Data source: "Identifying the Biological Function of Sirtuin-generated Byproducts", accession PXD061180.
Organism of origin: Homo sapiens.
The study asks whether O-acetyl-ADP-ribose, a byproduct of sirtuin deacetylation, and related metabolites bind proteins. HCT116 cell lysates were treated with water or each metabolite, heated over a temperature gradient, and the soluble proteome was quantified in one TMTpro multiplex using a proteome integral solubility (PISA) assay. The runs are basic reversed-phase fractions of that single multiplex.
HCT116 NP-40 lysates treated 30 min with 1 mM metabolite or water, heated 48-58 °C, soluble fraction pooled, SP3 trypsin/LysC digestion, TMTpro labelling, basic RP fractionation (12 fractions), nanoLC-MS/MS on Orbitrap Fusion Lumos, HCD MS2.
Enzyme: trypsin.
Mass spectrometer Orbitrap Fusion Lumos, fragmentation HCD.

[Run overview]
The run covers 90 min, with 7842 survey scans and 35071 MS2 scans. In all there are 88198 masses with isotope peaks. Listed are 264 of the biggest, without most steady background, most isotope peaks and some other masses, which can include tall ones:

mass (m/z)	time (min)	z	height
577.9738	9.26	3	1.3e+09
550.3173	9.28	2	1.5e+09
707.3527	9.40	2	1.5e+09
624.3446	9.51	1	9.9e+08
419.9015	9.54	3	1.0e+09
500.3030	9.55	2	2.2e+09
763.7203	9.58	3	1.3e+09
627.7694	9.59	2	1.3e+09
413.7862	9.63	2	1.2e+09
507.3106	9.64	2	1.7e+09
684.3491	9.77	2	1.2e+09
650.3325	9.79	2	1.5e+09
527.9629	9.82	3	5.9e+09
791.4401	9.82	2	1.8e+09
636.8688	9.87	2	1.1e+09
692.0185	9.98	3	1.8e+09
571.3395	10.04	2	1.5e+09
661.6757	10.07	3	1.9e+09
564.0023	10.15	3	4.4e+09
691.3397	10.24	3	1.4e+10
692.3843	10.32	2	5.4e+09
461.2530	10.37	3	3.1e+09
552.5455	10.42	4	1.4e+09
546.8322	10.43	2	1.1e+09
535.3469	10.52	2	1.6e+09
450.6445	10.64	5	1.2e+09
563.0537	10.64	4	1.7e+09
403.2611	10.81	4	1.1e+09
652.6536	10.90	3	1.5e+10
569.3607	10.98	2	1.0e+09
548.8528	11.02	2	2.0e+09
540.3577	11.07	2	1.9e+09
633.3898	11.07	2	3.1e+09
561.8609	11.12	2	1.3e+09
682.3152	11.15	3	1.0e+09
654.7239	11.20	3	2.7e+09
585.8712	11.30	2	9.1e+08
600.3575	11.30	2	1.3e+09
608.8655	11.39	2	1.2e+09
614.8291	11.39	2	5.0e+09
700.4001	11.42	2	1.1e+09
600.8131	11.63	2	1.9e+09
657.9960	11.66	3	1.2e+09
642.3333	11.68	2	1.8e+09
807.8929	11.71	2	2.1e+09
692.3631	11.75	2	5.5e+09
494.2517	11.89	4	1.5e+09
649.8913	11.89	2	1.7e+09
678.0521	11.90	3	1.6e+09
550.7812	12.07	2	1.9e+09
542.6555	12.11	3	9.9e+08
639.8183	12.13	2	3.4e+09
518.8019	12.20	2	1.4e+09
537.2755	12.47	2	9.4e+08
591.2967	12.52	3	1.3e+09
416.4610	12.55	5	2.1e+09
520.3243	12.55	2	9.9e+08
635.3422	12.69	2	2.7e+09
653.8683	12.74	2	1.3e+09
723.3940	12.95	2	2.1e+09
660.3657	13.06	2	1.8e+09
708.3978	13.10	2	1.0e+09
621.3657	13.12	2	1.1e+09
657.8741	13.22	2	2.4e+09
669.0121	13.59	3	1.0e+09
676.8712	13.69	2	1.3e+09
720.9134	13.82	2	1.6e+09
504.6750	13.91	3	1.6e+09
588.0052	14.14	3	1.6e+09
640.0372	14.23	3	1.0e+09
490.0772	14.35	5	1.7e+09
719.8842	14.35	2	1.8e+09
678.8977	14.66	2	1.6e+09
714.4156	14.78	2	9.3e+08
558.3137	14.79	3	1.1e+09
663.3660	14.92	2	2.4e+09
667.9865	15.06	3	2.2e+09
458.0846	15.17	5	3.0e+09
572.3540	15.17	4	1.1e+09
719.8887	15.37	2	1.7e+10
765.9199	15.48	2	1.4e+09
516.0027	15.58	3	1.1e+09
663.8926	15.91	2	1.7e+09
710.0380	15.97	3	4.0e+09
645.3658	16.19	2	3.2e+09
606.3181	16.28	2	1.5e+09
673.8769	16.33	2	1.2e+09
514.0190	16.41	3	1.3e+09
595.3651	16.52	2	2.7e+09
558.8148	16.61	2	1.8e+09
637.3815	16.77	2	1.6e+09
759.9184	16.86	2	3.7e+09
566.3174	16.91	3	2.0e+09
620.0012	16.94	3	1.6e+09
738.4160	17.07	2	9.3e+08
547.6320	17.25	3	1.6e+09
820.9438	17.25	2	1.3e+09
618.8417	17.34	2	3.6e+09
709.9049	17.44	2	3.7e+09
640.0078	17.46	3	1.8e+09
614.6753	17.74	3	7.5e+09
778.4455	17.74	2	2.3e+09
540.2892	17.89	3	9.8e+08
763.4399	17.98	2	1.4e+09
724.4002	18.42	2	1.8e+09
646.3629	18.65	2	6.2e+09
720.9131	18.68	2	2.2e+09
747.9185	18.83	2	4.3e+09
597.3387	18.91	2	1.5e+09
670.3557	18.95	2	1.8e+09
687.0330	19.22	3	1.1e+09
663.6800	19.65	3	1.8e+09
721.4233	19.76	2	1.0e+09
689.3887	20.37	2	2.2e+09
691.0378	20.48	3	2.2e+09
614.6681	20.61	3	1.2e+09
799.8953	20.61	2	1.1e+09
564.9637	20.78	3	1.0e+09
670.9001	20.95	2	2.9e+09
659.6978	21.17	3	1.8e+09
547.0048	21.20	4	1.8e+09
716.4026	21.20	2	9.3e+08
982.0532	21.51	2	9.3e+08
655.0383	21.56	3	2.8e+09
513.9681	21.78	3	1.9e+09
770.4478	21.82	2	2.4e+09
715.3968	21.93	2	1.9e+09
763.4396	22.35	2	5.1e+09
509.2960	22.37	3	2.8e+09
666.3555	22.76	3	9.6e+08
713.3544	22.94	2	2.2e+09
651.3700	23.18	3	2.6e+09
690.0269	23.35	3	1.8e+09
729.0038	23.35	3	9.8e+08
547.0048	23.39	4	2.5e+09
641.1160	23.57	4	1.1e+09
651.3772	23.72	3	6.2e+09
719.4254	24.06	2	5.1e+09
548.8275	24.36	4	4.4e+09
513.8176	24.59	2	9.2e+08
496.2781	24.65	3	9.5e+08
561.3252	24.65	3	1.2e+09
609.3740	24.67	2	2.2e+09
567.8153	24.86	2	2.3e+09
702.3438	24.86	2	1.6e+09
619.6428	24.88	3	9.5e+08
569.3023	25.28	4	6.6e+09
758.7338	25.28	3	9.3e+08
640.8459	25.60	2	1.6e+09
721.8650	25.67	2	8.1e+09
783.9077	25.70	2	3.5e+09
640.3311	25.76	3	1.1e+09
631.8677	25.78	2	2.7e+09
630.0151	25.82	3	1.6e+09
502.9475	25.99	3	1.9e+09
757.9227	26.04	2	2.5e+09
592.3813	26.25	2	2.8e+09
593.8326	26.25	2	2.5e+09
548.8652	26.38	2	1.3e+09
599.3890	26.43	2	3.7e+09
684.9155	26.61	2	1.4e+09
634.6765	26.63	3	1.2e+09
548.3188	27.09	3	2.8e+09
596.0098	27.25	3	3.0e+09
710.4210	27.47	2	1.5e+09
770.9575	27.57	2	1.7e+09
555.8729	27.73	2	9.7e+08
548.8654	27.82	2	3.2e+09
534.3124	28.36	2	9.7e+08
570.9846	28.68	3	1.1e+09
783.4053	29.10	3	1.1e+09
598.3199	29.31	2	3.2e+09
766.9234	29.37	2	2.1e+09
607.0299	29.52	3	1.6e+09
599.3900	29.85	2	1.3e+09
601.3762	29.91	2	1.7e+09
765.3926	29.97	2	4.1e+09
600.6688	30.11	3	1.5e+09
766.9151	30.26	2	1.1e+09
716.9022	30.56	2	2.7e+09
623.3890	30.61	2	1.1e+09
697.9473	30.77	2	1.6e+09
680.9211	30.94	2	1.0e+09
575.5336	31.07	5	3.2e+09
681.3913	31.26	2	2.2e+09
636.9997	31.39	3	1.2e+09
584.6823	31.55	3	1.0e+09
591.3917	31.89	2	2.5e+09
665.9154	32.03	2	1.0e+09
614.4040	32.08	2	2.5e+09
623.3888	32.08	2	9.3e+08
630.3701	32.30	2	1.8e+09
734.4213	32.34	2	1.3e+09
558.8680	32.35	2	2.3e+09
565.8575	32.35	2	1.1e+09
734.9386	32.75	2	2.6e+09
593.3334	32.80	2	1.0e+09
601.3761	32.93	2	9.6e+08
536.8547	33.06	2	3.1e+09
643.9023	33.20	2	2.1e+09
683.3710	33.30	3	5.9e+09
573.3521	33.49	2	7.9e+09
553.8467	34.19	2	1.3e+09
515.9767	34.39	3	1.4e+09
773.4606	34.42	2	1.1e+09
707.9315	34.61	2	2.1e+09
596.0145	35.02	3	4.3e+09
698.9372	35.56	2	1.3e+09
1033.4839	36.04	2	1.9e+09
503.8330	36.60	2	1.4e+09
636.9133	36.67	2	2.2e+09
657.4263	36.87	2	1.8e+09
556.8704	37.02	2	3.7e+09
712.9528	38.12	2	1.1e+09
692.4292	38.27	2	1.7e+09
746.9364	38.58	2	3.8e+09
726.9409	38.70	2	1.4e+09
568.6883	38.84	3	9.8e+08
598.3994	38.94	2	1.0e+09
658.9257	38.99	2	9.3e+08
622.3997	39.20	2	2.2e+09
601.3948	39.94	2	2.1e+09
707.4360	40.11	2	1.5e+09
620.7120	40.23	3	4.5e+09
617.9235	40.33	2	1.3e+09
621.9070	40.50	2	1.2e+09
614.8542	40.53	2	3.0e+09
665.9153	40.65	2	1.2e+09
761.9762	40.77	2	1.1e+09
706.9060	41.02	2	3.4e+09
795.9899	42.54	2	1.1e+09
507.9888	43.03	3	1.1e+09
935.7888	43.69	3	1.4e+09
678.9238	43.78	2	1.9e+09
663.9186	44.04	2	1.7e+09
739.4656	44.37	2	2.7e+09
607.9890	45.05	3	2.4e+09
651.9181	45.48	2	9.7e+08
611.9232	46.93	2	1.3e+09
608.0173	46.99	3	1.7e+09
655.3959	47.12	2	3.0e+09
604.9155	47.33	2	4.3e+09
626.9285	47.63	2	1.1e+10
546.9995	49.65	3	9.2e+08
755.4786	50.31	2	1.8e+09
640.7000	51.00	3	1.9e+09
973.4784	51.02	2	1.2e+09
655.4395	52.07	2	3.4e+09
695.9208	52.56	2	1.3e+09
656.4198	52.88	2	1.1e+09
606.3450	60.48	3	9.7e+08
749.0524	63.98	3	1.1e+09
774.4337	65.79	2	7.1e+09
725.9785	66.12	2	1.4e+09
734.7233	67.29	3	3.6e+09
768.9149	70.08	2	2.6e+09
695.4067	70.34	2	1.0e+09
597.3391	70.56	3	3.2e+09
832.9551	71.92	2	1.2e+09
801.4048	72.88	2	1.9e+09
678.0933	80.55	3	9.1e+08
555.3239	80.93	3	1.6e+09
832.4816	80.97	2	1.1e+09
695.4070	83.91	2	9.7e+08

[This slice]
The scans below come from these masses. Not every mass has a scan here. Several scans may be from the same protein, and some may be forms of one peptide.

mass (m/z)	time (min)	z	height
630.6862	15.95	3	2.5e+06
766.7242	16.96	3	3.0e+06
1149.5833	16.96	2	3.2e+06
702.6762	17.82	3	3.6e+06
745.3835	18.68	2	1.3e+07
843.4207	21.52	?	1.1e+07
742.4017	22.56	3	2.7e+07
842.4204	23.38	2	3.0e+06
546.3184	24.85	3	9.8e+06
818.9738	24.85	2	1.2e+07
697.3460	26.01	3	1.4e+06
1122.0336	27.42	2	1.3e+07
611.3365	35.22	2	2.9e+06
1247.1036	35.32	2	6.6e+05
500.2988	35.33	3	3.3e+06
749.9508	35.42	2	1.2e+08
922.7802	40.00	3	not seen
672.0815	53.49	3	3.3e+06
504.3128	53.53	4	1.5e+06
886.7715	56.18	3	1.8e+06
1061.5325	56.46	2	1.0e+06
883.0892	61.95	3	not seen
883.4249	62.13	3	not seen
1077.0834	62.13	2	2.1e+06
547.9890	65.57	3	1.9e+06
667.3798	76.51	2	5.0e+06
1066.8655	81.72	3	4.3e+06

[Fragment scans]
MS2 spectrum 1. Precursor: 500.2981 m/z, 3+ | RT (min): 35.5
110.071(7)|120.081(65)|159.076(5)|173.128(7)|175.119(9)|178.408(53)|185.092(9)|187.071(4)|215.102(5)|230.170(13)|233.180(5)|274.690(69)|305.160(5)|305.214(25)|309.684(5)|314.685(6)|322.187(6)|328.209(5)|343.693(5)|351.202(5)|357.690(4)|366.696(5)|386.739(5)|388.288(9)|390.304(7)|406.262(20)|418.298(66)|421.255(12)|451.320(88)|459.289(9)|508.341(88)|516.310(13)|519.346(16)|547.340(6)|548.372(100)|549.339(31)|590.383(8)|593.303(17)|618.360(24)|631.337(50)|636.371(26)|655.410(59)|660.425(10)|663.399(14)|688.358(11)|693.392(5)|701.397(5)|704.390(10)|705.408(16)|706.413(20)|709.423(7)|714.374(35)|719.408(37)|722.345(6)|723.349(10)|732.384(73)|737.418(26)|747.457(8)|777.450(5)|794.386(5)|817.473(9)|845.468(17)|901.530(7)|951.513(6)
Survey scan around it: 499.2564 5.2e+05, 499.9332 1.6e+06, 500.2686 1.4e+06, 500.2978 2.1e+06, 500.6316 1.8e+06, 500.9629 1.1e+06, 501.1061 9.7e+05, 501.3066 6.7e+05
Candidate: (tmtpro)-LMSTVDPK(tmtpro)
ID confidence: 99%
Other candidates: n/a
Source protein: Serine/arginine-rich splicing factor 11 (SRSF11, Q05519)
Fragment ions:
ion	m/z
y2	548.372
y1	451.320
y2++	274.690
b1	418.298
b4-H2O	719.408
b2	549.339
b4	737.418
b3	636.371
intact tag	305.214
b3-H2O	618.360
y3	663.399
a1	390.304
a4	709.423
b6	951.513

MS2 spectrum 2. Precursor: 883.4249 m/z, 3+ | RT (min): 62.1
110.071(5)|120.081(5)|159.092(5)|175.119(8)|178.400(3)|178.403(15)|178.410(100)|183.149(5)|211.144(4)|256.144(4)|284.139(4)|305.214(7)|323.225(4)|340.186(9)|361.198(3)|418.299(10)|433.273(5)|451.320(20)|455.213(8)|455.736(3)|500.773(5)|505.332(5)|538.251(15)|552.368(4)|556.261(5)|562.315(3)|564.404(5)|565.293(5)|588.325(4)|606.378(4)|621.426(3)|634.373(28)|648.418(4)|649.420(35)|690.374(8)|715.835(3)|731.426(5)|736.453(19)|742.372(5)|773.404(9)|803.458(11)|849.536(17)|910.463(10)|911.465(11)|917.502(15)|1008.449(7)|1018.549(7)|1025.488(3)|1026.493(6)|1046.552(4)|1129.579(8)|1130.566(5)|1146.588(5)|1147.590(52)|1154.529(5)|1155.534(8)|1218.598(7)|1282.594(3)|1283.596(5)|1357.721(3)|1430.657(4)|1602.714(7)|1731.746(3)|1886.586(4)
Candidate: (tmtpro)-LSEPWEGDFQEDHNANLWR isolated at M+1
ID confidence: 95%
Other candidates: n/a
Source protein: Protein Shroom3 (SHROOM3, Q8TF72)
Fragment ions:
ion	m/z
b3	634.373
b5	917.502
y7 isotope	911.465
y7	910.463
b1	418.299
y6	773.404
y9 isotope	1155.534
y1	175.119
b8	1218.598
a6	1018.549
intact tag	305.214
y8 isotope	1026.493
immonium W	159.092
y9	1154.529
immonium F	120.081
b4	731.426
y10 isotope	1283.596
immonium H	110.071
b2	505.332
a3	606.378
y4	588.325
b6	1046.552
y10	1282.594
y2	361.198
y8	1025.488
y7++	455.736

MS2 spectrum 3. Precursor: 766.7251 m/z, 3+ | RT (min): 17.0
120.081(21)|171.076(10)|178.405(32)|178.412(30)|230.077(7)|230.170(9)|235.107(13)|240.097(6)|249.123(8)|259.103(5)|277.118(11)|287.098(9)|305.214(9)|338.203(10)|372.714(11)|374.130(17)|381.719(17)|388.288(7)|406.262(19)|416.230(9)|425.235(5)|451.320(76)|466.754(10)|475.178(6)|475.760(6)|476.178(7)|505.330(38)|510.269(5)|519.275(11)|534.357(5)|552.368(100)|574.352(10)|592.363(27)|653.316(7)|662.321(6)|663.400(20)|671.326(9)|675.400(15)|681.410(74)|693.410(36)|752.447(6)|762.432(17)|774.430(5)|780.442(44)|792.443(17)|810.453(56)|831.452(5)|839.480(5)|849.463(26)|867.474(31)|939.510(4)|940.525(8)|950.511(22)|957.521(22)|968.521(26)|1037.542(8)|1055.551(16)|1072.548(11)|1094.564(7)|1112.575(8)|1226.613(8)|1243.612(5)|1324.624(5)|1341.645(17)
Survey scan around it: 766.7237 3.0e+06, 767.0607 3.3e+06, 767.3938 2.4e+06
Candidate: (tmtpro)-TVSTSSTSGNDFEETK(tmtpro)
ID confidence: 99%
Other candidates: n/a
Source protein: Protein Shroom3 (SHROOM3, Q8TF72)
Fragment ions:
ion	m/z
y2	552.368
y1	451.320
y3	681.410
y4	810.453
b5	780.442
b2	505.330
b4	693.410
b6	867.474
b3	592.363
b7	968.521
b6-H2O	849.463
b7-H2O	950.511
y5	957.521
immonium F	120.081
y3-H2O	663.400
b1	406.262
b11	1341.645
SGND internal	374.130
y4-H2O	792.443
b5-H2O	762.432
b8	1055.551
b4-H2O	675.400
FE internal	277.118
y6	1072.548
b3-H2O	574.352
GND internal	287.098
intact tag	305.214
b10	1226.613
FE-CO internal	249.123
a7	940.525
b8-H2O	1037.542
b9	1112.575
ND internal	230.077
b9-H2O	1094.564
a5	752.447
y8	1243.612
y2-H2O	534.357
SGN internal	259.103
a6	839.480
b11-NH3	1324.624
y5-H2O	939.510

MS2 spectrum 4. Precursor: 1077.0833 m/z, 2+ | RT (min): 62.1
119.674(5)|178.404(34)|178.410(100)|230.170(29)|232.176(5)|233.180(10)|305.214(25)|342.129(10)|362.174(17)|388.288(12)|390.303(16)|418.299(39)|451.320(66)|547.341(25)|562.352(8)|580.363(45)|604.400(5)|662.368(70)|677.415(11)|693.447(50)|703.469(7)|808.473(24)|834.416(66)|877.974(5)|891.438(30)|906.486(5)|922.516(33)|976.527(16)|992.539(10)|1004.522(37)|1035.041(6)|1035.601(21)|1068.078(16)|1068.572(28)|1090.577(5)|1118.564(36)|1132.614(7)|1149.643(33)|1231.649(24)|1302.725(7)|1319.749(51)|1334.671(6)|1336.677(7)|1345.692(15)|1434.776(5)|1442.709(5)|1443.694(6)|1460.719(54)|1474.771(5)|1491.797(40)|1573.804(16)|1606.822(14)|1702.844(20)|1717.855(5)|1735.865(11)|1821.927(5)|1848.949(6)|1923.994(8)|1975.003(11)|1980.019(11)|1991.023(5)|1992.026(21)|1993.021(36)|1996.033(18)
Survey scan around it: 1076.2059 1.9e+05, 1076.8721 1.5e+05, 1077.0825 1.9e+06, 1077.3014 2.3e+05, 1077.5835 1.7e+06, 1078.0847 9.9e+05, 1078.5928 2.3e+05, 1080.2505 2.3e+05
Candidate: (tmtpro)-LEDGDGINLNDIEK(tmtpro)
ID confidence: 99%
Other candidates: n/a
Source protein: CBP80/20-dependent translation initiation factor (CTIF, O43310)
Fragment ions:
ion	m/z
b3	662.368
b5	834.416
y1	451.320
b11	1460.719
y9	1319.749
y3	693.447
y2	580.363
y11	1491.797
b1	418.299
b7	1004.522
b8	1118.564
y7	1149.643
y5	922.516
b6	891.438
precursor-NH3++	1068.572
intact tag	305.214
b2	547.341
b9	1231.649
y4	808.473
y6	1035.601
b13	1702.844
a7	976.527
precursor-H2O++	1068.078
a1	390.303
b12	1573.804
b10	1345.692
y12	1606.822
y13	1735.865
y2-H2O	562.352
y9-NH3	1302.725
y7-NH3	1132.614
b11-NH3	1443.694
y13-H2O	1717.855
a8	1090.577
y10	1434.776
b11-H2O	1442.709
y11-NH3	1474.771

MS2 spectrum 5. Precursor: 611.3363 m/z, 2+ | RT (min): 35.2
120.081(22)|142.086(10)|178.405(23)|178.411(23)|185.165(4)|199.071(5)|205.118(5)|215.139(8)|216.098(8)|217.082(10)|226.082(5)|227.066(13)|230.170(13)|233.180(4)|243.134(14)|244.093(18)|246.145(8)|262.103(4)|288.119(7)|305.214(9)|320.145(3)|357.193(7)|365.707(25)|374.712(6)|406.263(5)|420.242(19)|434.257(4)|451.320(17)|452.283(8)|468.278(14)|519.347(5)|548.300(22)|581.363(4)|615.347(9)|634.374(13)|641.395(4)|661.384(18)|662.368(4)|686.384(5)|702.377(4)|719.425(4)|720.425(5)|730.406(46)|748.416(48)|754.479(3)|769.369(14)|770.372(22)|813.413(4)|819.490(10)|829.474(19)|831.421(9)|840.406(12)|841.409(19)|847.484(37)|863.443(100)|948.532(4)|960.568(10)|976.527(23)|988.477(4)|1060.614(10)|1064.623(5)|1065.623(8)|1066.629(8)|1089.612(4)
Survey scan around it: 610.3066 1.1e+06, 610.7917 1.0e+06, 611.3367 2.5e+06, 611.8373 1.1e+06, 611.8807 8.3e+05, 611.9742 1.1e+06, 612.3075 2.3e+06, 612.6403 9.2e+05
Candidate: (tmtpro)-DQLSVLEN
ID confidence: 99%
Other candidates: n/a
Source protein: ATP-dependent RNA helicase DDX1 (DDX1, Q92499)
Fragment ions:
ion	m/z
b4	748.416
b4-H2O	730.406
b5	847.484
b2	548.300
b1	420.242
b5-H2O	829.474
b3	661.384
y2-H2O	244.093
b6	960.568
a5	819.490
intact tag	305.214
a4	720.425
b7	1089.612
y2	262.103

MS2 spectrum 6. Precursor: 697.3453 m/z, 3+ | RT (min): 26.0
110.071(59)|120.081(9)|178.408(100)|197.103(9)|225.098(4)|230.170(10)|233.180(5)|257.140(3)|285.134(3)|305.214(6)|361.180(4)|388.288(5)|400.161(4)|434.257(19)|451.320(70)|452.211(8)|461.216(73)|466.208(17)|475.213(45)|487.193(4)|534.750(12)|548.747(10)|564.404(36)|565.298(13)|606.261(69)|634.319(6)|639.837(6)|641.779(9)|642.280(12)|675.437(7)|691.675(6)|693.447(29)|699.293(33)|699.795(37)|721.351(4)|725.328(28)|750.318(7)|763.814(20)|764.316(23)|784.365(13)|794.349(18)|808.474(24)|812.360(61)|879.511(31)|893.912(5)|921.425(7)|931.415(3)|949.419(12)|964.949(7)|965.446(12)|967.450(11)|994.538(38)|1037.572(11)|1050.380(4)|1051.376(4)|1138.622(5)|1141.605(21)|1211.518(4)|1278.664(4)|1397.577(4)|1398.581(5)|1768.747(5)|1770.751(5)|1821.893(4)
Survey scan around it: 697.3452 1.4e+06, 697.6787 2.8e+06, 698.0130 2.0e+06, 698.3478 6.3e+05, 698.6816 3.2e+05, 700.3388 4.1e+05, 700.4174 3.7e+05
Candidate: (tmtpro)-EMC(cam)SHFDADEIK(tmtpro)
ID confidence: 99%
Other candidates: n/a
Source protein: Calcineurin subunit B type 1 (PPP3R1, P63098)
Fragment ions:
ion	m/z
y1	451.320
b7++	606.261
b4	812.360
immonium H	110.071
b5++	475.213
y6	994.538
b9++ isotope	699.795
y2	564.404
b9++	699.293
y5	879.511
y3	693.447
b3	725.328
y4	808.474
b10++ isotope	764.316
y7	1141.605
b10++	763.814
b1	434.257
b4-H2O	794.349
b5-H2O++	466.208
b2	565.298
a4	784.365
b5	949.419
b8++ isotope	642.280
b6++	548.747
immonium F	120.081
SH-CO internal	197.103
b8++	641.779
y3-H2O	675.437
a5	921.425
intact tag	305.214
precursor-NH3+++	691.675
y8++	639.837
b9 isotope	1398.581
HFD internal	400.161
b9	1397.577
b7	1211.518
y8	1278.664
SHFD internal	487.193
SH internal	225.098
HF internal	285.134
HF-CO internal	257.140
b5-H2O	931.415

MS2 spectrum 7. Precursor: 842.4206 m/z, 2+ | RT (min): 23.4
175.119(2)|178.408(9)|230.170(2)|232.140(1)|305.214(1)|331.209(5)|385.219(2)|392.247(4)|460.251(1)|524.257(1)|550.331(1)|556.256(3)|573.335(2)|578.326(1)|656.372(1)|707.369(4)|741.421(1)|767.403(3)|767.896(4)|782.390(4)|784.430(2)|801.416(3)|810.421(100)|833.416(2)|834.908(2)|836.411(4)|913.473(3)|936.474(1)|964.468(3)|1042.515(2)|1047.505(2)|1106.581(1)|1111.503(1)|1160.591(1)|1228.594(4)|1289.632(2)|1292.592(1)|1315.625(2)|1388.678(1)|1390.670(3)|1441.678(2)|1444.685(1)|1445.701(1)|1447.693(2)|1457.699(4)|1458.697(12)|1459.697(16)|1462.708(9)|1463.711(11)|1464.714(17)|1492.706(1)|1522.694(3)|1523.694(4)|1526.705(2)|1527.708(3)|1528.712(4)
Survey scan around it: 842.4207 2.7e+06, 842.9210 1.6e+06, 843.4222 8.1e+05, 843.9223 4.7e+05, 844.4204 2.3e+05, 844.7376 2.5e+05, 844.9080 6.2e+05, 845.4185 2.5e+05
Candidate: (tmtpro)-SWEEQM(ox)IEVGR
ID confidence: 90%
Other candidates: n/a
Source protein: Transcription factor A, mitochondrial (TFAM, Q00059)
Fragment ions:
ion	m/z
precursor-CH4SO++	810.421
y3	331.209
y10-CH4SO	1228.594
b3	707.369
b1	392.247
b4	836.411
b5	964.468
y8-CH4SO	913.473
b6-CH4SO	1047.505
y1	175.119
precursor-H2O++	833.416
b8-CH4SO	1289.632
y7-CH4SO	784.430
y5	573.335
y9-CH4SO	1042.515
y2	232.140
intact tag	305.214
b2	578.326
a5	936.474
y4	460.251
b6	1111.503
a2	550.331
b10-NH3	1492.706
y6-CH4SO	656.372
b7-CH4SO	1160.591
y10	1292.592

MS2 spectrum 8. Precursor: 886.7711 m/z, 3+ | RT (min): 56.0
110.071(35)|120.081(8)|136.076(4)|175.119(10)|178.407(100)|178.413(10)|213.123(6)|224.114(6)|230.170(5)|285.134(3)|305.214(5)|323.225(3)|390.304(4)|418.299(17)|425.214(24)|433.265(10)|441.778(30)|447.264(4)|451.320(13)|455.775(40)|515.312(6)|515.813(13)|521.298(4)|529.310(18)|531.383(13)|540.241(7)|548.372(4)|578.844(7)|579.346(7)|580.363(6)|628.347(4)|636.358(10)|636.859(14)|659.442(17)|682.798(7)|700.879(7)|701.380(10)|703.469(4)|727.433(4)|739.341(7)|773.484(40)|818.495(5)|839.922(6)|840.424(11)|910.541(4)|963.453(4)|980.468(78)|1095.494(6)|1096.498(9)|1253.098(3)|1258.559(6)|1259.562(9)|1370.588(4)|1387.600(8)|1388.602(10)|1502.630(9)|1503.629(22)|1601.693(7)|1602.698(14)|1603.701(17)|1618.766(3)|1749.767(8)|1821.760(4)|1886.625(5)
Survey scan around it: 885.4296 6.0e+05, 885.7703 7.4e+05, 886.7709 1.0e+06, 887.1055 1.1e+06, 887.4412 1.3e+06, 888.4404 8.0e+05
Candidate: (tmtpro)-LIQNHFVDEYDPTIEDSYR
ID confidence: 99%
Other candidates: n/a
Source protein: GTPase NRas (NRAS, P01111) (or a close relative)
Fragment ions:
ion	m/z
y8	980.468
b5++	455.775
b4	773.484
immonium H	110.071
y3	425.214
b6++	529.310
b3	659.442
b1	418.299
b8++ isotope	636.859
b2	531.383
b11++ isotope	840.424
y11 isotope	1388.602
y1	175.119
b8++	636.358
b9++ isotope	701.380
y10 isotope	1259.562
y12	1502.630
y11	1387.600
immonium F	120.081
y13	1601.693
b7++ isotope	579.346
y4	540.241
b7++	578.844
b9++	700.879
y9	1095.494
y10	1258.559
b11++	839.922
intact tag	305.214
immonium Y	136.076
b5	910.541
b5-NH3++	447.264
a1	390.304
HF internal	285.134

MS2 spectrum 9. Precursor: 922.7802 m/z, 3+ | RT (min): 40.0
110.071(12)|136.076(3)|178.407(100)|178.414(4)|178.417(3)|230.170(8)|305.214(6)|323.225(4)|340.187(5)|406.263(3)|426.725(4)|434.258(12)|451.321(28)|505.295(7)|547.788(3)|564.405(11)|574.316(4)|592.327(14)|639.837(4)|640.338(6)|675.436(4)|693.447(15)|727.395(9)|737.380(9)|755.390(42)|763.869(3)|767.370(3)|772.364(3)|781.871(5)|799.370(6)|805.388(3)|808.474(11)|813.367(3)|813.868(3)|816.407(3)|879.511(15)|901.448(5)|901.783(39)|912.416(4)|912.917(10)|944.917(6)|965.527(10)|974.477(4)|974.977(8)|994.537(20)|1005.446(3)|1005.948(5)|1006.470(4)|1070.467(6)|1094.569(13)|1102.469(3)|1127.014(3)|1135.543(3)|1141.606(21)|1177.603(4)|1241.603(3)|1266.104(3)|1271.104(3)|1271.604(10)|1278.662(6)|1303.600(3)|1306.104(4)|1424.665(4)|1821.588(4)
Against scan 6, this peptide measures about 676.30 Da heavier. The peaks in common include that scan's y2, y3, y4, y5, y6, y7, y8 and y8++. Moved by the same mass, divided by the ion's charge: scan 6's b2 to 1241.603 (b8 here), b5++ to 813.367 (b11++ here).
Candidate: (tmtpro)-EASYPLEM(ox)C(cam)SHFDADEIK(tmtpro)
ID confidence: 99%
Other candidates: n/a
Source protein: Calcineurin subunit B type 1 (PPP3R1, P63098)
Fragment ions:
ion	m/z
b4	755.390
y1	451.321
y7	1141.606
y6	994.537
y3	693.447
y5	879.511
b3	592.327
b7	1094.569
b1	434.258
immonium H	110.071
y2	564.405
y4	808.474
b6	965.527
b4-H2O	737.380
a4	727.395
y14-CH4SO++ isotope	974.977
b2	505.295
y8++ isotope	640.338
intact tag	305.214
y8	1278.662
precursor-CH4SO+++	901.448
PLE internal	340.187
b10-CH4SO	1424.665
y14++	1006.470
y14-CH4SO++	974.477
y8++	639.837
b3-H2O	574.316
y3-H2O	675.436
b8-CH4SO	1177.603
immonium Y	136.076
b11++ isotope	813.868
b11++	813.367
b8	1241.603
a1	406.263

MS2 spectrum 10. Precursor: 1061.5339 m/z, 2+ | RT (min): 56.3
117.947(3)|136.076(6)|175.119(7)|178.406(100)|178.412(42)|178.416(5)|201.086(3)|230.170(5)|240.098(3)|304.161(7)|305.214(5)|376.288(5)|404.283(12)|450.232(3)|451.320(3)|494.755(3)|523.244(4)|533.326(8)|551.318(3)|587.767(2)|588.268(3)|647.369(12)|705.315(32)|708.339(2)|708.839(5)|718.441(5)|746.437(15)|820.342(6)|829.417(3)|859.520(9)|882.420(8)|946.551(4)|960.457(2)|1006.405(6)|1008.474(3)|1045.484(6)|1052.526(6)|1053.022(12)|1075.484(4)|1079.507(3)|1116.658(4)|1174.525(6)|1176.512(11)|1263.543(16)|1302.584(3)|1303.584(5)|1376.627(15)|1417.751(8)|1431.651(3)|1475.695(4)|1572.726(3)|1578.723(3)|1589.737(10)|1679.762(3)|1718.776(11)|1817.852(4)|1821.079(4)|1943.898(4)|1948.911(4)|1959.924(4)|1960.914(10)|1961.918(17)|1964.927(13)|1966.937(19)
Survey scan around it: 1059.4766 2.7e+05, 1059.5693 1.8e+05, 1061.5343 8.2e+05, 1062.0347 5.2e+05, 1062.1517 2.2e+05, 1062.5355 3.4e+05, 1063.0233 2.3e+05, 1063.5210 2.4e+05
Candidate: (tmtpro)-VENVLSGLGEDASNEER
ID confidence: 99%
Other candidates: n/a
Source protein: Protein Shroom3 (SHROOM3, Q8TF72)
Fragment ions:
ion	m/z
y6	705.315
y12	1263.543
y13	1376.627
b4	746.437
b1	404.283
precursor-NH3++	1053.022
b3	647.369
y16	1718.776
y11	1176.512
y15	1589.737
b5	859.520
b2	533.326
b11	1417.751
y1	175.119
y2	304.161
y7	820.342
y9	1006.405
precursor-H2O++	1052.526
a1	376.288
a4	718.441
intact tag	305.214
b8	1116.658
y14	1475.695
b6	946.551

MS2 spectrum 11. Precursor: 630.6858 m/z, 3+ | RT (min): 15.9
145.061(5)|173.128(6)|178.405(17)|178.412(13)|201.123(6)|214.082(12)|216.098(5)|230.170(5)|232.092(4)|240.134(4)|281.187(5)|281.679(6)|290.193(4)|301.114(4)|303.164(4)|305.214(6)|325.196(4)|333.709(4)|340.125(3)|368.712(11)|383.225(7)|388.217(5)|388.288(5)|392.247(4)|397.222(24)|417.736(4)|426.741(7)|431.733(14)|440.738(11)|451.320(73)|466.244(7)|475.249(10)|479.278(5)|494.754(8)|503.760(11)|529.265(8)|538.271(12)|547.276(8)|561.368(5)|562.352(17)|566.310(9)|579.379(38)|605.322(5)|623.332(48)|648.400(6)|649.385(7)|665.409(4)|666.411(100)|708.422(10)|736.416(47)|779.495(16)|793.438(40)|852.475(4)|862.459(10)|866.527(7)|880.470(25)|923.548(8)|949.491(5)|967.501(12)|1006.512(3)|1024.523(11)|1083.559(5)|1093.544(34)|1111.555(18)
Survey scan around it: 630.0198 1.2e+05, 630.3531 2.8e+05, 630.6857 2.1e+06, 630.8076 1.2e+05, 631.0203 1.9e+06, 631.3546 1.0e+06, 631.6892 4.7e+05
Candidate: (tmtpro)-SSSGLGSSGSLSQK(tmtpro)
ID confidence: 99%
Other candidates: n/a
Source protein: Mediator of RNA polymerase II transcription subunit 1 (MED1, Q15648)
Fragment ions:
ion	m/z
y3	666.411
y1	451.320
b4	623.332
b5	736.416
b6	793.438
y2	579.379
b10-H2O	1093.544
b7	880.470
b10	1111.555
y2-NH3	562.352
y4	779.495
SSG-H2O internal	214.082
b8	967.501
b9	1024.523
a5	708.422
b7-H2O	862.459
b3	566.310
y6	923.548
y3-NH3	649.385
y5	866.527
SL-CO internal	173.128
intact tag	305.214
SL internal	201.123
y2-NH3++	281.679
y3-H2O	648.400
a10	1083.559
b4-H2O	605.322
y2-H2O	561.368
b8-H2O	949.491
SG internal	145.061
SQ internal	216.098
b2	479.278
SSG internal	232.092
y3-NH3++	325.196
b1	392.247
a7	852.475
y3++	333.709
y2++	290.193
b9-H2O	1006.512

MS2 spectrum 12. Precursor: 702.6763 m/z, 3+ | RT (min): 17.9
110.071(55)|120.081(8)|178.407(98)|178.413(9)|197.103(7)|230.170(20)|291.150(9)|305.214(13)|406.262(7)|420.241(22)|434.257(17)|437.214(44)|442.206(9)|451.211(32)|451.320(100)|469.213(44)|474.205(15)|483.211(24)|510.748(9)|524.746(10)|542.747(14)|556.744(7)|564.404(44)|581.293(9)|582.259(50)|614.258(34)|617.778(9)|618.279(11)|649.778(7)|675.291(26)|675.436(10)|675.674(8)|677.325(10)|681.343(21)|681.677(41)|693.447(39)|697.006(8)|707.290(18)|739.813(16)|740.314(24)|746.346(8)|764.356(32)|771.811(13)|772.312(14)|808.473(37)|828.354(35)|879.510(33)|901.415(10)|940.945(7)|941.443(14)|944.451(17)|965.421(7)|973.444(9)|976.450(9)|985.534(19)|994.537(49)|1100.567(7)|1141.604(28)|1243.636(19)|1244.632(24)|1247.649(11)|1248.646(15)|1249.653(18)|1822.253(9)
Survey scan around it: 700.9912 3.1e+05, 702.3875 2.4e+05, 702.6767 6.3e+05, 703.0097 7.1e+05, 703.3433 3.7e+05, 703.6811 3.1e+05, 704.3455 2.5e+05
Relative to scan 6, this peptide measures about 15.99 Da heavier. Recurring here: that scan's b1, y1, y2, y3, y4, y5, y6 and y7. Shifted by that mass, divided by the ion's charge: that scan's b2 to 581.293, b4 to 828.354, b5 to 965.421, b5++ to 483.211, b6++ to 556.744.
Candidate: (tmtpro)-EM(ox)C(cam)SHFDADEIK(tmtpro)
ID confidence: 99%
Other candidates: n/a
Source protein: Calcineurin subunit B type 1 (PPP3R1, P63098)
Fragment ions:
ion	m/z
y1	451.320
immonium H	110.071
y6	994.537
y2	564.404
precursor-CH4SO+++ isotope	681.677
y3	693.447
y4	808.473
b4	828.354
b7++	614.258
y5	879.510
b4-CH4SO	764.356
y7	1141.604
b5++	483.211
precursor-CH4SO+++	681.343
b9++	707.290
b1	434.257
b5-H2O++	474.205
b10++ isotope	772.312
intact tag	305.214
b10++	771.811
b3-CH4SO	677.325
y3-H2O	675.436
b5-CH4SO	901.415
b2	581.293
precursor-NH3+++	697.006
immonium F	120.081
b5	965.421
b8++	649.778
a1	406.262
b6++	556.744

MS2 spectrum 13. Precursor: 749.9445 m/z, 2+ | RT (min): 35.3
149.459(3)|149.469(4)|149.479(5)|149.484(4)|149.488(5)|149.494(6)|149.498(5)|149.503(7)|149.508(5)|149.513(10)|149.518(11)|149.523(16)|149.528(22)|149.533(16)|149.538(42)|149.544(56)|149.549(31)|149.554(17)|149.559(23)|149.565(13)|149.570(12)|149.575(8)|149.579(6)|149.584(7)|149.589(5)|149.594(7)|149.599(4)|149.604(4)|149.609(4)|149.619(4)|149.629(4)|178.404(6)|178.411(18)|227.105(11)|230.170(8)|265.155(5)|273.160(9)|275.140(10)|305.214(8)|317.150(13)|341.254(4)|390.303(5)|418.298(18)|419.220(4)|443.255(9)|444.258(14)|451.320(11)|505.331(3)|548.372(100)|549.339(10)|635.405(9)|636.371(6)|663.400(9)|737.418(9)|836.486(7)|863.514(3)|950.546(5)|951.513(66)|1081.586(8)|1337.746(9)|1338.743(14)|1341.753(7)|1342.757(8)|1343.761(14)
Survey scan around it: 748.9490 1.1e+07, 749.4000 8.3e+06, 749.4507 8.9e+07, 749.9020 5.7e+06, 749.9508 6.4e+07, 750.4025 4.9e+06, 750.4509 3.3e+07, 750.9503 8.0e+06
Same neutral mass as scan 1, at another charge and at about the same time. Recurring here: that scan's b1, b2, b3, b4, b6, y1, y2 and y3.
Candidate: (tmtpro)-LMSTVDPK(tmtpro)
ID confidence: 99%
Other candidates: n/a
Source protein: Serine/arginine-rich splicing factor 11 (SRSF11, Q05519)
Fragment ions:
ion	m/z
y2	548.372
b6	951.513
b1	418.298
y1	451.320
b2	549.339
b4	737.418
y3	663.400
intact tag	305.214
y7	1081.586
b5	836.486
b3	636.371
a1	390.303
y6	950.546
y5	863.514

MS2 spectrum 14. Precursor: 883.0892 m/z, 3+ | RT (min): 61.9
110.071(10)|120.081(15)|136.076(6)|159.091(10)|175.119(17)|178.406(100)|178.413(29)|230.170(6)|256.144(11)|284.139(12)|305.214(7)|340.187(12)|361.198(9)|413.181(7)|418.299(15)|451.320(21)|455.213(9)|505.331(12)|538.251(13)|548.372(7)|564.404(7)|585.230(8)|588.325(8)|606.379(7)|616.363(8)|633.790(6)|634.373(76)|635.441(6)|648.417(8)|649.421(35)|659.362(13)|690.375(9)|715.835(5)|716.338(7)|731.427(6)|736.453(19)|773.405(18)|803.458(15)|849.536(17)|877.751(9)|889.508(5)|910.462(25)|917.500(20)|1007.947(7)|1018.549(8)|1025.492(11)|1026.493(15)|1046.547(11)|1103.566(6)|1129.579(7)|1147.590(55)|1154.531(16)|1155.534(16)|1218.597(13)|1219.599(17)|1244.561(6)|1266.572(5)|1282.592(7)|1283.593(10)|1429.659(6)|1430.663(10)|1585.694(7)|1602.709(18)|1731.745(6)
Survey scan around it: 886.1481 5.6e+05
Candidate: (tmtpro)-LSEPWEGDFQEDHNANLWR
ID confidence: 99%
Other candidates: n/a
Source protein: Protein Shroom3 (SHROOM3, Q8TF72)
Fragment ions:
ion	m/z
b3	634.373
y7	910.462
b5	917.500
y6	773.405
y1	175.119
b8 isotope	1219.599
y9 isotope	1155.534
y9	1154.531
b1	418.299
immonium F	120.081
b8	1218.597
y5	659.362
b2	505.331
b6	1046.547
y8	1025.492
immonium W	159.091
y10 isotope	1283.593
immonium H	110.071
y2	361.198
PWEGD internal	585.230
y4	588.325
b3-H2O	616.363
a6	1018.549
y10	1282.592
a3	606.379
intact tag	305.214
EPW internal	413.181
b7	1103.566
b4	731.427
y11	1429.659
a5	889.508

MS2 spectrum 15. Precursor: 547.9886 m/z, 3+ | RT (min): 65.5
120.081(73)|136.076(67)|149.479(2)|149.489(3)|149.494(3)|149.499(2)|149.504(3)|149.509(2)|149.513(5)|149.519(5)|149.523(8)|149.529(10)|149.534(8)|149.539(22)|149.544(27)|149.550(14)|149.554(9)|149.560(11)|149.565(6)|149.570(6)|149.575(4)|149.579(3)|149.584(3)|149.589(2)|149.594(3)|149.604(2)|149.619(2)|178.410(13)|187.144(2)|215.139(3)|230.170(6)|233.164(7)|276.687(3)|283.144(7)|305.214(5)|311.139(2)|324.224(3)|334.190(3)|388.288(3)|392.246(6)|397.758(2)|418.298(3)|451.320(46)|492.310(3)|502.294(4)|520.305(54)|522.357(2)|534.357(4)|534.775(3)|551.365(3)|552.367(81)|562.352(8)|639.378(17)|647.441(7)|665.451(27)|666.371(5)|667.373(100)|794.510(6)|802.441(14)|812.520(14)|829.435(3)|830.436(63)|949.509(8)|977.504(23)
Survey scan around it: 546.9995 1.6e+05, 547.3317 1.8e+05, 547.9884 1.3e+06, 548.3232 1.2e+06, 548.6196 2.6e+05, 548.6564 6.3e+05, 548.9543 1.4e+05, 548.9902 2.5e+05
Candidate: (tmtpro)-SQFYFLTK(tmtpro)
ID confidence: 99%
Other candidates: n/a
Source protein: WD repeat-containing protein 75 (WDR75, Q8IWA0)
Fragment ions:
ion	m/z
b3	667.373
y2	552.367
immonium F	120.081
immonium Y	136.076
b4	830.436
b2	520.305
y1	451.320
y3	665.451
b5	977.504
a3	639.378
y4	812.520
a4	802.441
a5	949.509
y3-H2O	647.441
FY-CO internal	283.144
y4-H2O	794.510
b1	392.246
intact tag	305.214
b2-H2O	502.294
y2-H2O	534.357
y3-H2O++	324.224
a2	492.310
LT internal	215.139
y2++	276.687
LT-CO internal	187.144
FY internal	311.139
y4-H2O++	397.758

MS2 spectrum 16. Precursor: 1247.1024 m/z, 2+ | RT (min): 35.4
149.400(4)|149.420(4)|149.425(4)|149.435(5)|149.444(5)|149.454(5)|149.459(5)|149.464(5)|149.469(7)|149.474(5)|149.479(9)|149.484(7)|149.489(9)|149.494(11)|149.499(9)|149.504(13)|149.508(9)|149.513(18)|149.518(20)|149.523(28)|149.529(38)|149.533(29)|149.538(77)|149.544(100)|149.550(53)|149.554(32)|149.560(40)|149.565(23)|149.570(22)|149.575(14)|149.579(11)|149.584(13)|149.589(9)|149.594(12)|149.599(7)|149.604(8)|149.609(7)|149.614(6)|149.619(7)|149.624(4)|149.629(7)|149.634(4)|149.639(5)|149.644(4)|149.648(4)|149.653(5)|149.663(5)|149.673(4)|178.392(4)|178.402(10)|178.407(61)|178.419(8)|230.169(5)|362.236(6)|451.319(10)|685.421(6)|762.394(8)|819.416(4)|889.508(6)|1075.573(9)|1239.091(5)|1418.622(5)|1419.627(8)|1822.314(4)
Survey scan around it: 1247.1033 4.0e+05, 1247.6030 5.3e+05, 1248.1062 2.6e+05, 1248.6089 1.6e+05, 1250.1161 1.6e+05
Candidate: (tmtpro)-GPSSEGPEEEDGEGFSFK(tmtpro)
ID confidence: 90%
Other candidates: n/a
Source protein: Matrix-remodeling-associated protein 7 (MXRA7, P84157)
Fragment ions:
ion	m/z
y1	451.319
y7	1075.573
b5	762.394
b11 isotope	1419.627
b1	362.236
y3	685.421
y5	889.508
b11	1418.622
b6	819.416

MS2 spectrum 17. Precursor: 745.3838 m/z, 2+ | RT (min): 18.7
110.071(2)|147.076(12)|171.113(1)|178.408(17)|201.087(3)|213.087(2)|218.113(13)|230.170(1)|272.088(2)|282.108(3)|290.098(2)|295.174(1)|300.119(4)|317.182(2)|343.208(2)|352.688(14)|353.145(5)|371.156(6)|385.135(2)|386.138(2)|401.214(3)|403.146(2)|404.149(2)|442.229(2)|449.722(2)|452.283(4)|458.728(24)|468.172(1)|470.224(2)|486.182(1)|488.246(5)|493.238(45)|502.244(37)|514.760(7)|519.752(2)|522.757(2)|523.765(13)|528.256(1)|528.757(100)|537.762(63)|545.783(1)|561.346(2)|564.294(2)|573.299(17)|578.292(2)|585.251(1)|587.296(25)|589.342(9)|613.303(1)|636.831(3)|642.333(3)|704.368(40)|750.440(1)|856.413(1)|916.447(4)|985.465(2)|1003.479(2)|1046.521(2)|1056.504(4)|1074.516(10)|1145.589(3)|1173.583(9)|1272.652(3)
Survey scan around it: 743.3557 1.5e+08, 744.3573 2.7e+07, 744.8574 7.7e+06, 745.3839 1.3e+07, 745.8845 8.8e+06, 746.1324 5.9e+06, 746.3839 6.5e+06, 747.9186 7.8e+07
Candidate: (tmtpro)-FHDPDSAVVAQ
ID confidence: 99%
Other candidates: n/a
Source protein: Serine/arginine-rich splicing factor 11 (SRSF11, Q05519)
Fragment ions:
ion	m/z
b7-H2O++	528.757
b7++	537.762
b6-H2O++	493.238
b3	704.368
b6++	502.244
b8++	587.296
b5++	458.728
y2	218.113
y1	147.076
b7	1074.516
b2	589.342
b8	1173.583
PDSA internal	371.156
b1	452.283
b7-H2O	1056.504
b5	916.447
PDS internal	300.119
y2-NH3	201.087
b9++	636.831
b9	1272.652
PDS-H2O internal	282.108
a8	1145.589
b8-H2O++	578.292
a7	1046.521
b6	1003.479
PDSAV internal	470.224
immonium H	110.071
a2	561.346
y3	317.182
b5-H2O++	449.722
DP internal	213.087
b6-H2O	985.465
AV internal	171.113

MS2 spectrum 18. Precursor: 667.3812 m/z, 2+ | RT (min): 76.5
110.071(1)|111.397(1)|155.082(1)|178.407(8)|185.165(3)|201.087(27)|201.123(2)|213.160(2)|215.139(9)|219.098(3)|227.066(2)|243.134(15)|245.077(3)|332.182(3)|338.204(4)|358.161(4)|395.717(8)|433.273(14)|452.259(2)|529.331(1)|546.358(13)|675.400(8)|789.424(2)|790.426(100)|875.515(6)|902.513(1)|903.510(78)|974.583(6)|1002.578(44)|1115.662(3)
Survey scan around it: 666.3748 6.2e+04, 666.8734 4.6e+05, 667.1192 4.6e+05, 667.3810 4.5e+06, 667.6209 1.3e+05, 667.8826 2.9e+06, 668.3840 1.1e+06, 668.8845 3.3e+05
Candidate: (tmtpro)-QLEDLVIEA
ID confidence: 99%
Other candidates: n/a
Source protein: COP9 signalosome complex subunit 7a (COPS7A, Q9UBW8)
Fragment ions:
ion	m/z
b4	790.426
b5	903.510
b6	1002.578
y2-H2O	201.087
LE internal	243.134
b1	433.273
b2	546.358
LE-CO internal	215.139
b3	675.400
a5	875.515
a6	974.583
LED internal	358.161
ED internal	245.077
LV-CO internal	185.165
y2	219.098
b7	1115.662
y3	332.182
LV internal	213.160
ED-H2O internal	227.066
b2-NH3	529.331

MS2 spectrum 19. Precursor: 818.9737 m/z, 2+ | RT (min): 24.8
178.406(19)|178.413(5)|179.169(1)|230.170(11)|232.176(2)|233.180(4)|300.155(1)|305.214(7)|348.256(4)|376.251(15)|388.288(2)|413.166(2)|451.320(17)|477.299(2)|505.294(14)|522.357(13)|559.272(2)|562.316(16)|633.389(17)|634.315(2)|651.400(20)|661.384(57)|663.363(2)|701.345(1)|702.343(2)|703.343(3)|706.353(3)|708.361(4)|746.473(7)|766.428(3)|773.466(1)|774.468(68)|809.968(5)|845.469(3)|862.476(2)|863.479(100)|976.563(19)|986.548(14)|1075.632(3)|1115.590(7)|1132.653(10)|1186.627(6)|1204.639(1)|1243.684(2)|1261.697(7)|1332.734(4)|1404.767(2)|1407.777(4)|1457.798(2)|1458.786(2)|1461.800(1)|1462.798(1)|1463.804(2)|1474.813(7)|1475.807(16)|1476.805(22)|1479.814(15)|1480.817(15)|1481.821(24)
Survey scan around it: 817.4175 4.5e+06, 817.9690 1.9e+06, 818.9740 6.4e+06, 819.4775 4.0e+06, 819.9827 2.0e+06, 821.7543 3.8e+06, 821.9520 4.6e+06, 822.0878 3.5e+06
Candidate: (tmtpro)-AEGVIPDEAK(tmtpro)
ID confidence: 99%
Other candidates: n/a
Source protein: Serine/arginine-rich splicing factor 11 (SRSF11, Q05519)
Fragment ions:
ion	m/z
y5	863.479
b5	774.468
b4	661.384
y3	651.400
y6	976.563
y3-H2O	633.389
y1	451.320
b3	562.316
b1	376.251
b2	505.294
b7	986.548
y2	522.357
y8	1132.653
b8	1115.590
intact tag	305.214
y9	1261.697
a5	746.473
b9	1186.627
precursor-H2O++	809.968
a1	348.256
y4	766.428
y7	1075.632
y5-H2O	845.469
a2	477.299
y9-H2O	1243.684
PDEA internal	413.166

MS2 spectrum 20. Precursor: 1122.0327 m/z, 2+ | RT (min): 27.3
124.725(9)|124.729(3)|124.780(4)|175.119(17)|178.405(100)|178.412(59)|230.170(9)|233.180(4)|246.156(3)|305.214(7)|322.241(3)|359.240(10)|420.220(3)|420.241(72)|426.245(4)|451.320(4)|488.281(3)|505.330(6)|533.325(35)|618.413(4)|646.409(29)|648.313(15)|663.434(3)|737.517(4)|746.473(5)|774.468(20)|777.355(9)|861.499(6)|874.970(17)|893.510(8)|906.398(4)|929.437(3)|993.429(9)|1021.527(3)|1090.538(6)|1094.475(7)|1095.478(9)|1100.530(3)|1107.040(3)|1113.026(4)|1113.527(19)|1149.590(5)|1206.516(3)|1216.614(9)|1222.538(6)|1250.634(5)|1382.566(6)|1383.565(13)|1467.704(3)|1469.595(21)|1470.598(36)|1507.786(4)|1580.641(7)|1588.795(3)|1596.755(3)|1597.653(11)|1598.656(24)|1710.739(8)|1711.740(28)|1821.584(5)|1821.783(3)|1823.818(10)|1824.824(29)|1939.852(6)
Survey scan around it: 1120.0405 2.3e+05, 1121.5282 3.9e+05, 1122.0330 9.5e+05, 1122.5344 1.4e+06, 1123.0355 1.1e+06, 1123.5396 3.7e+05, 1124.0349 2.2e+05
Candidate: (tmtpro)-DILQSC(cam)QTSEEC(cam)ELAR
ID confidence: 99%
Other candidates: n/a
Source protein: Multiple inositol polyphosphate phosphatase 1 (MINPP1, Q9UNW1)
Fragment ions:
ion	m/z
b1	420.241
y12 isotope	1470.598
b2	533.325
b3	646.409
y12	1469.595
b4	774.468
precursor-NH3++	1113.527
y1	175.119
y5	648.313
y13	1597.653
y3	359.240
y15	1823.818
y8	993.429
y6	777.355
y9 isotope	1095.478
y14	1710.739
y13-NH3	1580.641
y9	1094.475
intact tag	305.214
y11	1382.566
a2	505.330
b5	861.499
y10	1222.538
b8	1250.634
b7	1149.590
a4	746.473
precursor-H2O++	1113.026
y7	906.398
a3	618.413
y2	246.156
b6	1021.527
y4	488.281

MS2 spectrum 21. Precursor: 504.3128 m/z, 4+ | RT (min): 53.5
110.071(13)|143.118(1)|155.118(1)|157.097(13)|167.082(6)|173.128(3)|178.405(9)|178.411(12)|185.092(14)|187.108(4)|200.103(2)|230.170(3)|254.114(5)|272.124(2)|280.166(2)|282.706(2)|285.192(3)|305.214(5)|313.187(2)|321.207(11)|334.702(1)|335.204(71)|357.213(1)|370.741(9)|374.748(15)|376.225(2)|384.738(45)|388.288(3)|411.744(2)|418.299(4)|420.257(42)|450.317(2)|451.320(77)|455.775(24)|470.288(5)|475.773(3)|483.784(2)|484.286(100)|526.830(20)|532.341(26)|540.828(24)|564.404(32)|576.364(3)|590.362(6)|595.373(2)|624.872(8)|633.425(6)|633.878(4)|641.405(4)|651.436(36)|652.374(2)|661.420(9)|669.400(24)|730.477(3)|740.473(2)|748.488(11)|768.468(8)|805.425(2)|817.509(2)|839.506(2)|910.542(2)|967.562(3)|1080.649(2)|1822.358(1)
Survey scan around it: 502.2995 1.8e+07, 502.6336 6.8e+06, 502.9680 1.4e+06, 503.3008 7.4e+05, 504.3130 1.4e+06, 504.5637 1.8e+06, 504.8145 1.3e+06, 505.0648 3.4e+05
Candidate: (tmtpro)-LNHVAAGLVSPSLK(tmtpro)
ID confidence: 99%
Other candidates: n/a
Source protein: Serine/arginine-rich splicing factor 11 (SRSF11, Q05519)
Fragment ions:
ion	m/z
b7++	484.286
y1	451.320
b3++	335.204
b4++	384.738
b5++	420.257
y3	651.436
y2	564.404
b2	532.341
b6++	455.775
b8++	540.828
b3	669.400
y4++	374.748
SP internal	185.092
immonium H	110.071
SP-CO internal	157.097
y4	748.488
b4	768.468
b10-H2O++	624.872
b9++	590.362
y3-H2O	633.425
SP-H2O internal	167.082
SPS-H2O internal	254.114
intact tag	305.214
b10++	633.878
a3	641.405
b1	418.299
VS internal	187.108
b7	967.562
b7-NH3++	475.773
y4-H2O	730.477
b5	839.506
y2++	282.706
b5-NH3++	411.744
b6	910.542
AAGL internal	313.187
a4	740.473
SPS internal	272.124
b4-NH3++	376.225
b8	1080.649
AAG internal	200.103
b3-NH3	652.374
y5-H2O	817.509
GLVS internal	357.213

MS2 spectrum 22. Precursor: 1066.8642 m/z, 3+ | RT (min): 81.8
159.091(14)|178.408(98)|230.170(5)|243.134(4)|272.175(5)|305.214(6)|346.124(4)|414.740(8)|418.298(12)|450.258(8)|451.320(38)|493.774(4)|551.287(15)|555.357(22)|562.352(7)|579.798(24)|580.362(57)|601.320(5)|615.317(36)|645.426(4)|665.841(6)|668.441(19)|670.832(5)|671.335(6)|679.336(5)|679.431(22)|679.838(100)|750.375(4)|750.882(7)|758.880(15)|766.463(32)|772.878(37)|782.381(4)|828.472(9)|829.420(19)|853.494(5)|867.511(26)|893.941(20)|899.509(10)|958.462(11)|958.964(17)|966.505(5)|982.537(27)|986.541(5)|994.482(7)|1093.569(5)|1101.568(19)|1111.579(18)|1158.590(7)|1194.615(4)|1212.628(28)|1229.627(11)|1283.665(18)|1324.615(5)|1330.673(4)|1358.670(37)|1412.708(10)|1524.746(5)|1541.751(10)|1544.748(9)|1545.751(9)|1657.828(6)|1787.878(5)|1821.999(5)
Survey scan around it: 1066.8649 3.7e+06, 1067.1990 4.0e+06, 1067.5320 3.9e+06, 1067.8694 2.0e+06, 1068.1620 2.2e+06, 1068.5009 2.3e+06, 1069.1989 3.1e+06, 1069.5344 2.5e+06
Candidate: (tmtpro)-LHIC(cam)ASDGAEWLEEATEDTSVEK(tmtpro)
ID confidence: 99%
Other candidates: n/a
Source protein: Ubiquitin-associated domain-containing protein 1 (UBAC1, Q9BSL1)
Fragment ions:
ion	m/z
b10++	679.838
y2	580.362
y1	451.320
b10	1358.670
b11++	772.878
b9++	615.317
y4	766.463
y8	1212.628
y6	982.537
y5	867.511
b8++	579.798
y3	679.431
b2	555.357
b13++	893.941
b3	668.441
b7	1101.568
b12++	829.420
y9	1283.665
y7	1111.579
b14++ isotope	958.964
b7++	551.287
immonium W	159.091
b1	418.298
b14++	958.462
b9	1229.627
y11	1541.751
y10	1412.708
b5	899.509
b11 isotope	1545.751
b4	828.472
b11	1544.748
b5++	450.258
b4++	414.740
b8	1158.590
y2-H2O	562.352
b12	1657.828
intact tag	305.214
b10-H2O++ isotope	671.335
y7-H2O	1093.569
b10-H2O++	670.832
b6	986.541
b6++	493.774
a10	1330.673
LE internal	243.134
TED internal	346.124
y8-H2O	1194.615

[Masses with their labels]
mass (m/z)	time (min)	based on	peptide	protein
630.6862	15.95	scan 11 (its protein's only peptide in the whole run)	(tmtpro)-SSSGLGSSGSLSQK(tmtpro)	MED1 (rests on one peptide)
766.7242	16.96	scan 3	(tmtpro)-TVSTSSTSGNDFEETK(tmtpro)	SHROOM3
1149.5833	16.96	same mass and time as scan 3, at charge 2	(tmtpro)-TVSTSSTSGNDFEETK(tmtpro)	SHROOM3
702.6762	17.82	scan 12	(tmtpro)-EM(ox)C(cam)SHFDADEIK(tmtpro)	PPP3R1
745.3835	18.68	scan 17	(tmtpro)-FHDPDSAVVAQ	SRSF11
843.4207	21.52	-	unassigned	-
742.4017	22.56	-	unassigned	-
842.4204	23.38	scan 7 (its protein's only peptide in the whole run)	(tmtpro)-SWEEQM(ox)IEVGR	TFAM (rests on one peptide)
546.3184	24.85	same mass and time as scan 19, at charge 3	(tmtpro)-AEGVIPDEAK(tmtpro)	SRSF11
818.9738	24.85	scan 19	(tmtpro)-AEGVIPDEAK(tmtpro)	SRSF11
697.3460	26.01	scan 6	(tmtpro)-EMC(cam)SHFDADEIK(tmtpro)	PPP3R1
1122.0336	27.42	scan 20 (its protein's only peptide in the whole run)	(tmtpro)-DILQSC(cam)QTSEEC(cam)ELAR	MINPP1 (rests on one peptide)
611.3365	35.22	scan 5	(tmtpro)-DQLSVLEN	DDX1
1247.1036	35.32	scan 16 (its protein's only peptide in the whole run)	(tmtpro)-GPSSEGPEEEDGEGFSFK(tmtpro)	MXRA7 (rests on one peptide)
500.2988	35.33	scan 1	(tmtpro)-LMSTVDPK(tmtpro)	SRSF11
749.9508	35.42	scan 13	(tmtpro)-LMSTVDPK(tmtpro)	SRSF11
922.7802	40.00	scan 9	(tmtpro)-EASYPLEM(ox)C(cam)SHFDADEIK(tmtpro)	PPP3R1
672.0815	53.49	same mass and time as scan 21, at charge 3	(tmtpro)-LNHVAAGLVSPSLK(tmtpro)	SRSF11
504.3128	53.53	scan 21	(tmtpro)-LNHVAAGLVSPSLK(tmtpro)	SRSF11
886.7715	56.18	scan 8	(tmtpro)-LIQNHFVDEYDPTIEDSYR	NRAS (or a close relative)
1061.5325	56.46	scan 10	(tmtpro)-VENVLSGLGEDASNEER	SHROOM3
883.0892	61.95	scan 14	(tmtpro)-LSEPWEGDFQEDHNANLWR	SHROOM3
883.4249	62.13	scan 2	(tmtpro)-LSEPWEGDFQEDHNANLWR isolated at M+1	SHROOM3
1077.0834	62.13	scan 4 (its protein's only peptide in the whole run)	(tmtpro)-LEDGDGINLNDIEK(tmtpro)	CTIF (rests on one peptide)
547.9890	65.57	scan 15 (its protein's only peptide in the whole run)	(tmtpro)-SQFYFLTK(tmtpro)	WDR75 (rests on one peptide)
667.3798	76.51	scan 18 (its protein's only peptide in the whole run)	(tmtpro)-QLEDLVIEA	COPS7A (rests on one peptide)
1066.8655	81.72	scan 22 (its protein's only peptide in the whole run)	(tmtpro)-LHIC(cam)ASDGAEWLEEATEDTSVEK(tmtpro)	UBAC1 (rests on one peptide)

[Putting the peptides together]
- Scans 1, 13, 17, 19 and 21: 4 peptides of Serine/arginine-rich splicing factor 11 (SRSF11, Q05519). These scans cover residues 83-93, 111-120 and 190-211 of its 484 residues.
- Scans 2, 3, 10 and 14: 3 peptides of Protein Shroom3 (SHROOM3, Q8TF72). These scans cover residues 622-640, 814-829 and 1858-1874 of its 1996 residues.
- Scans 6, 9 and 12: 2 peptides of Calcineurin subunit B type 1 (PPP3R1, P63098). These scans cover residues 4-21 of its 170 residues.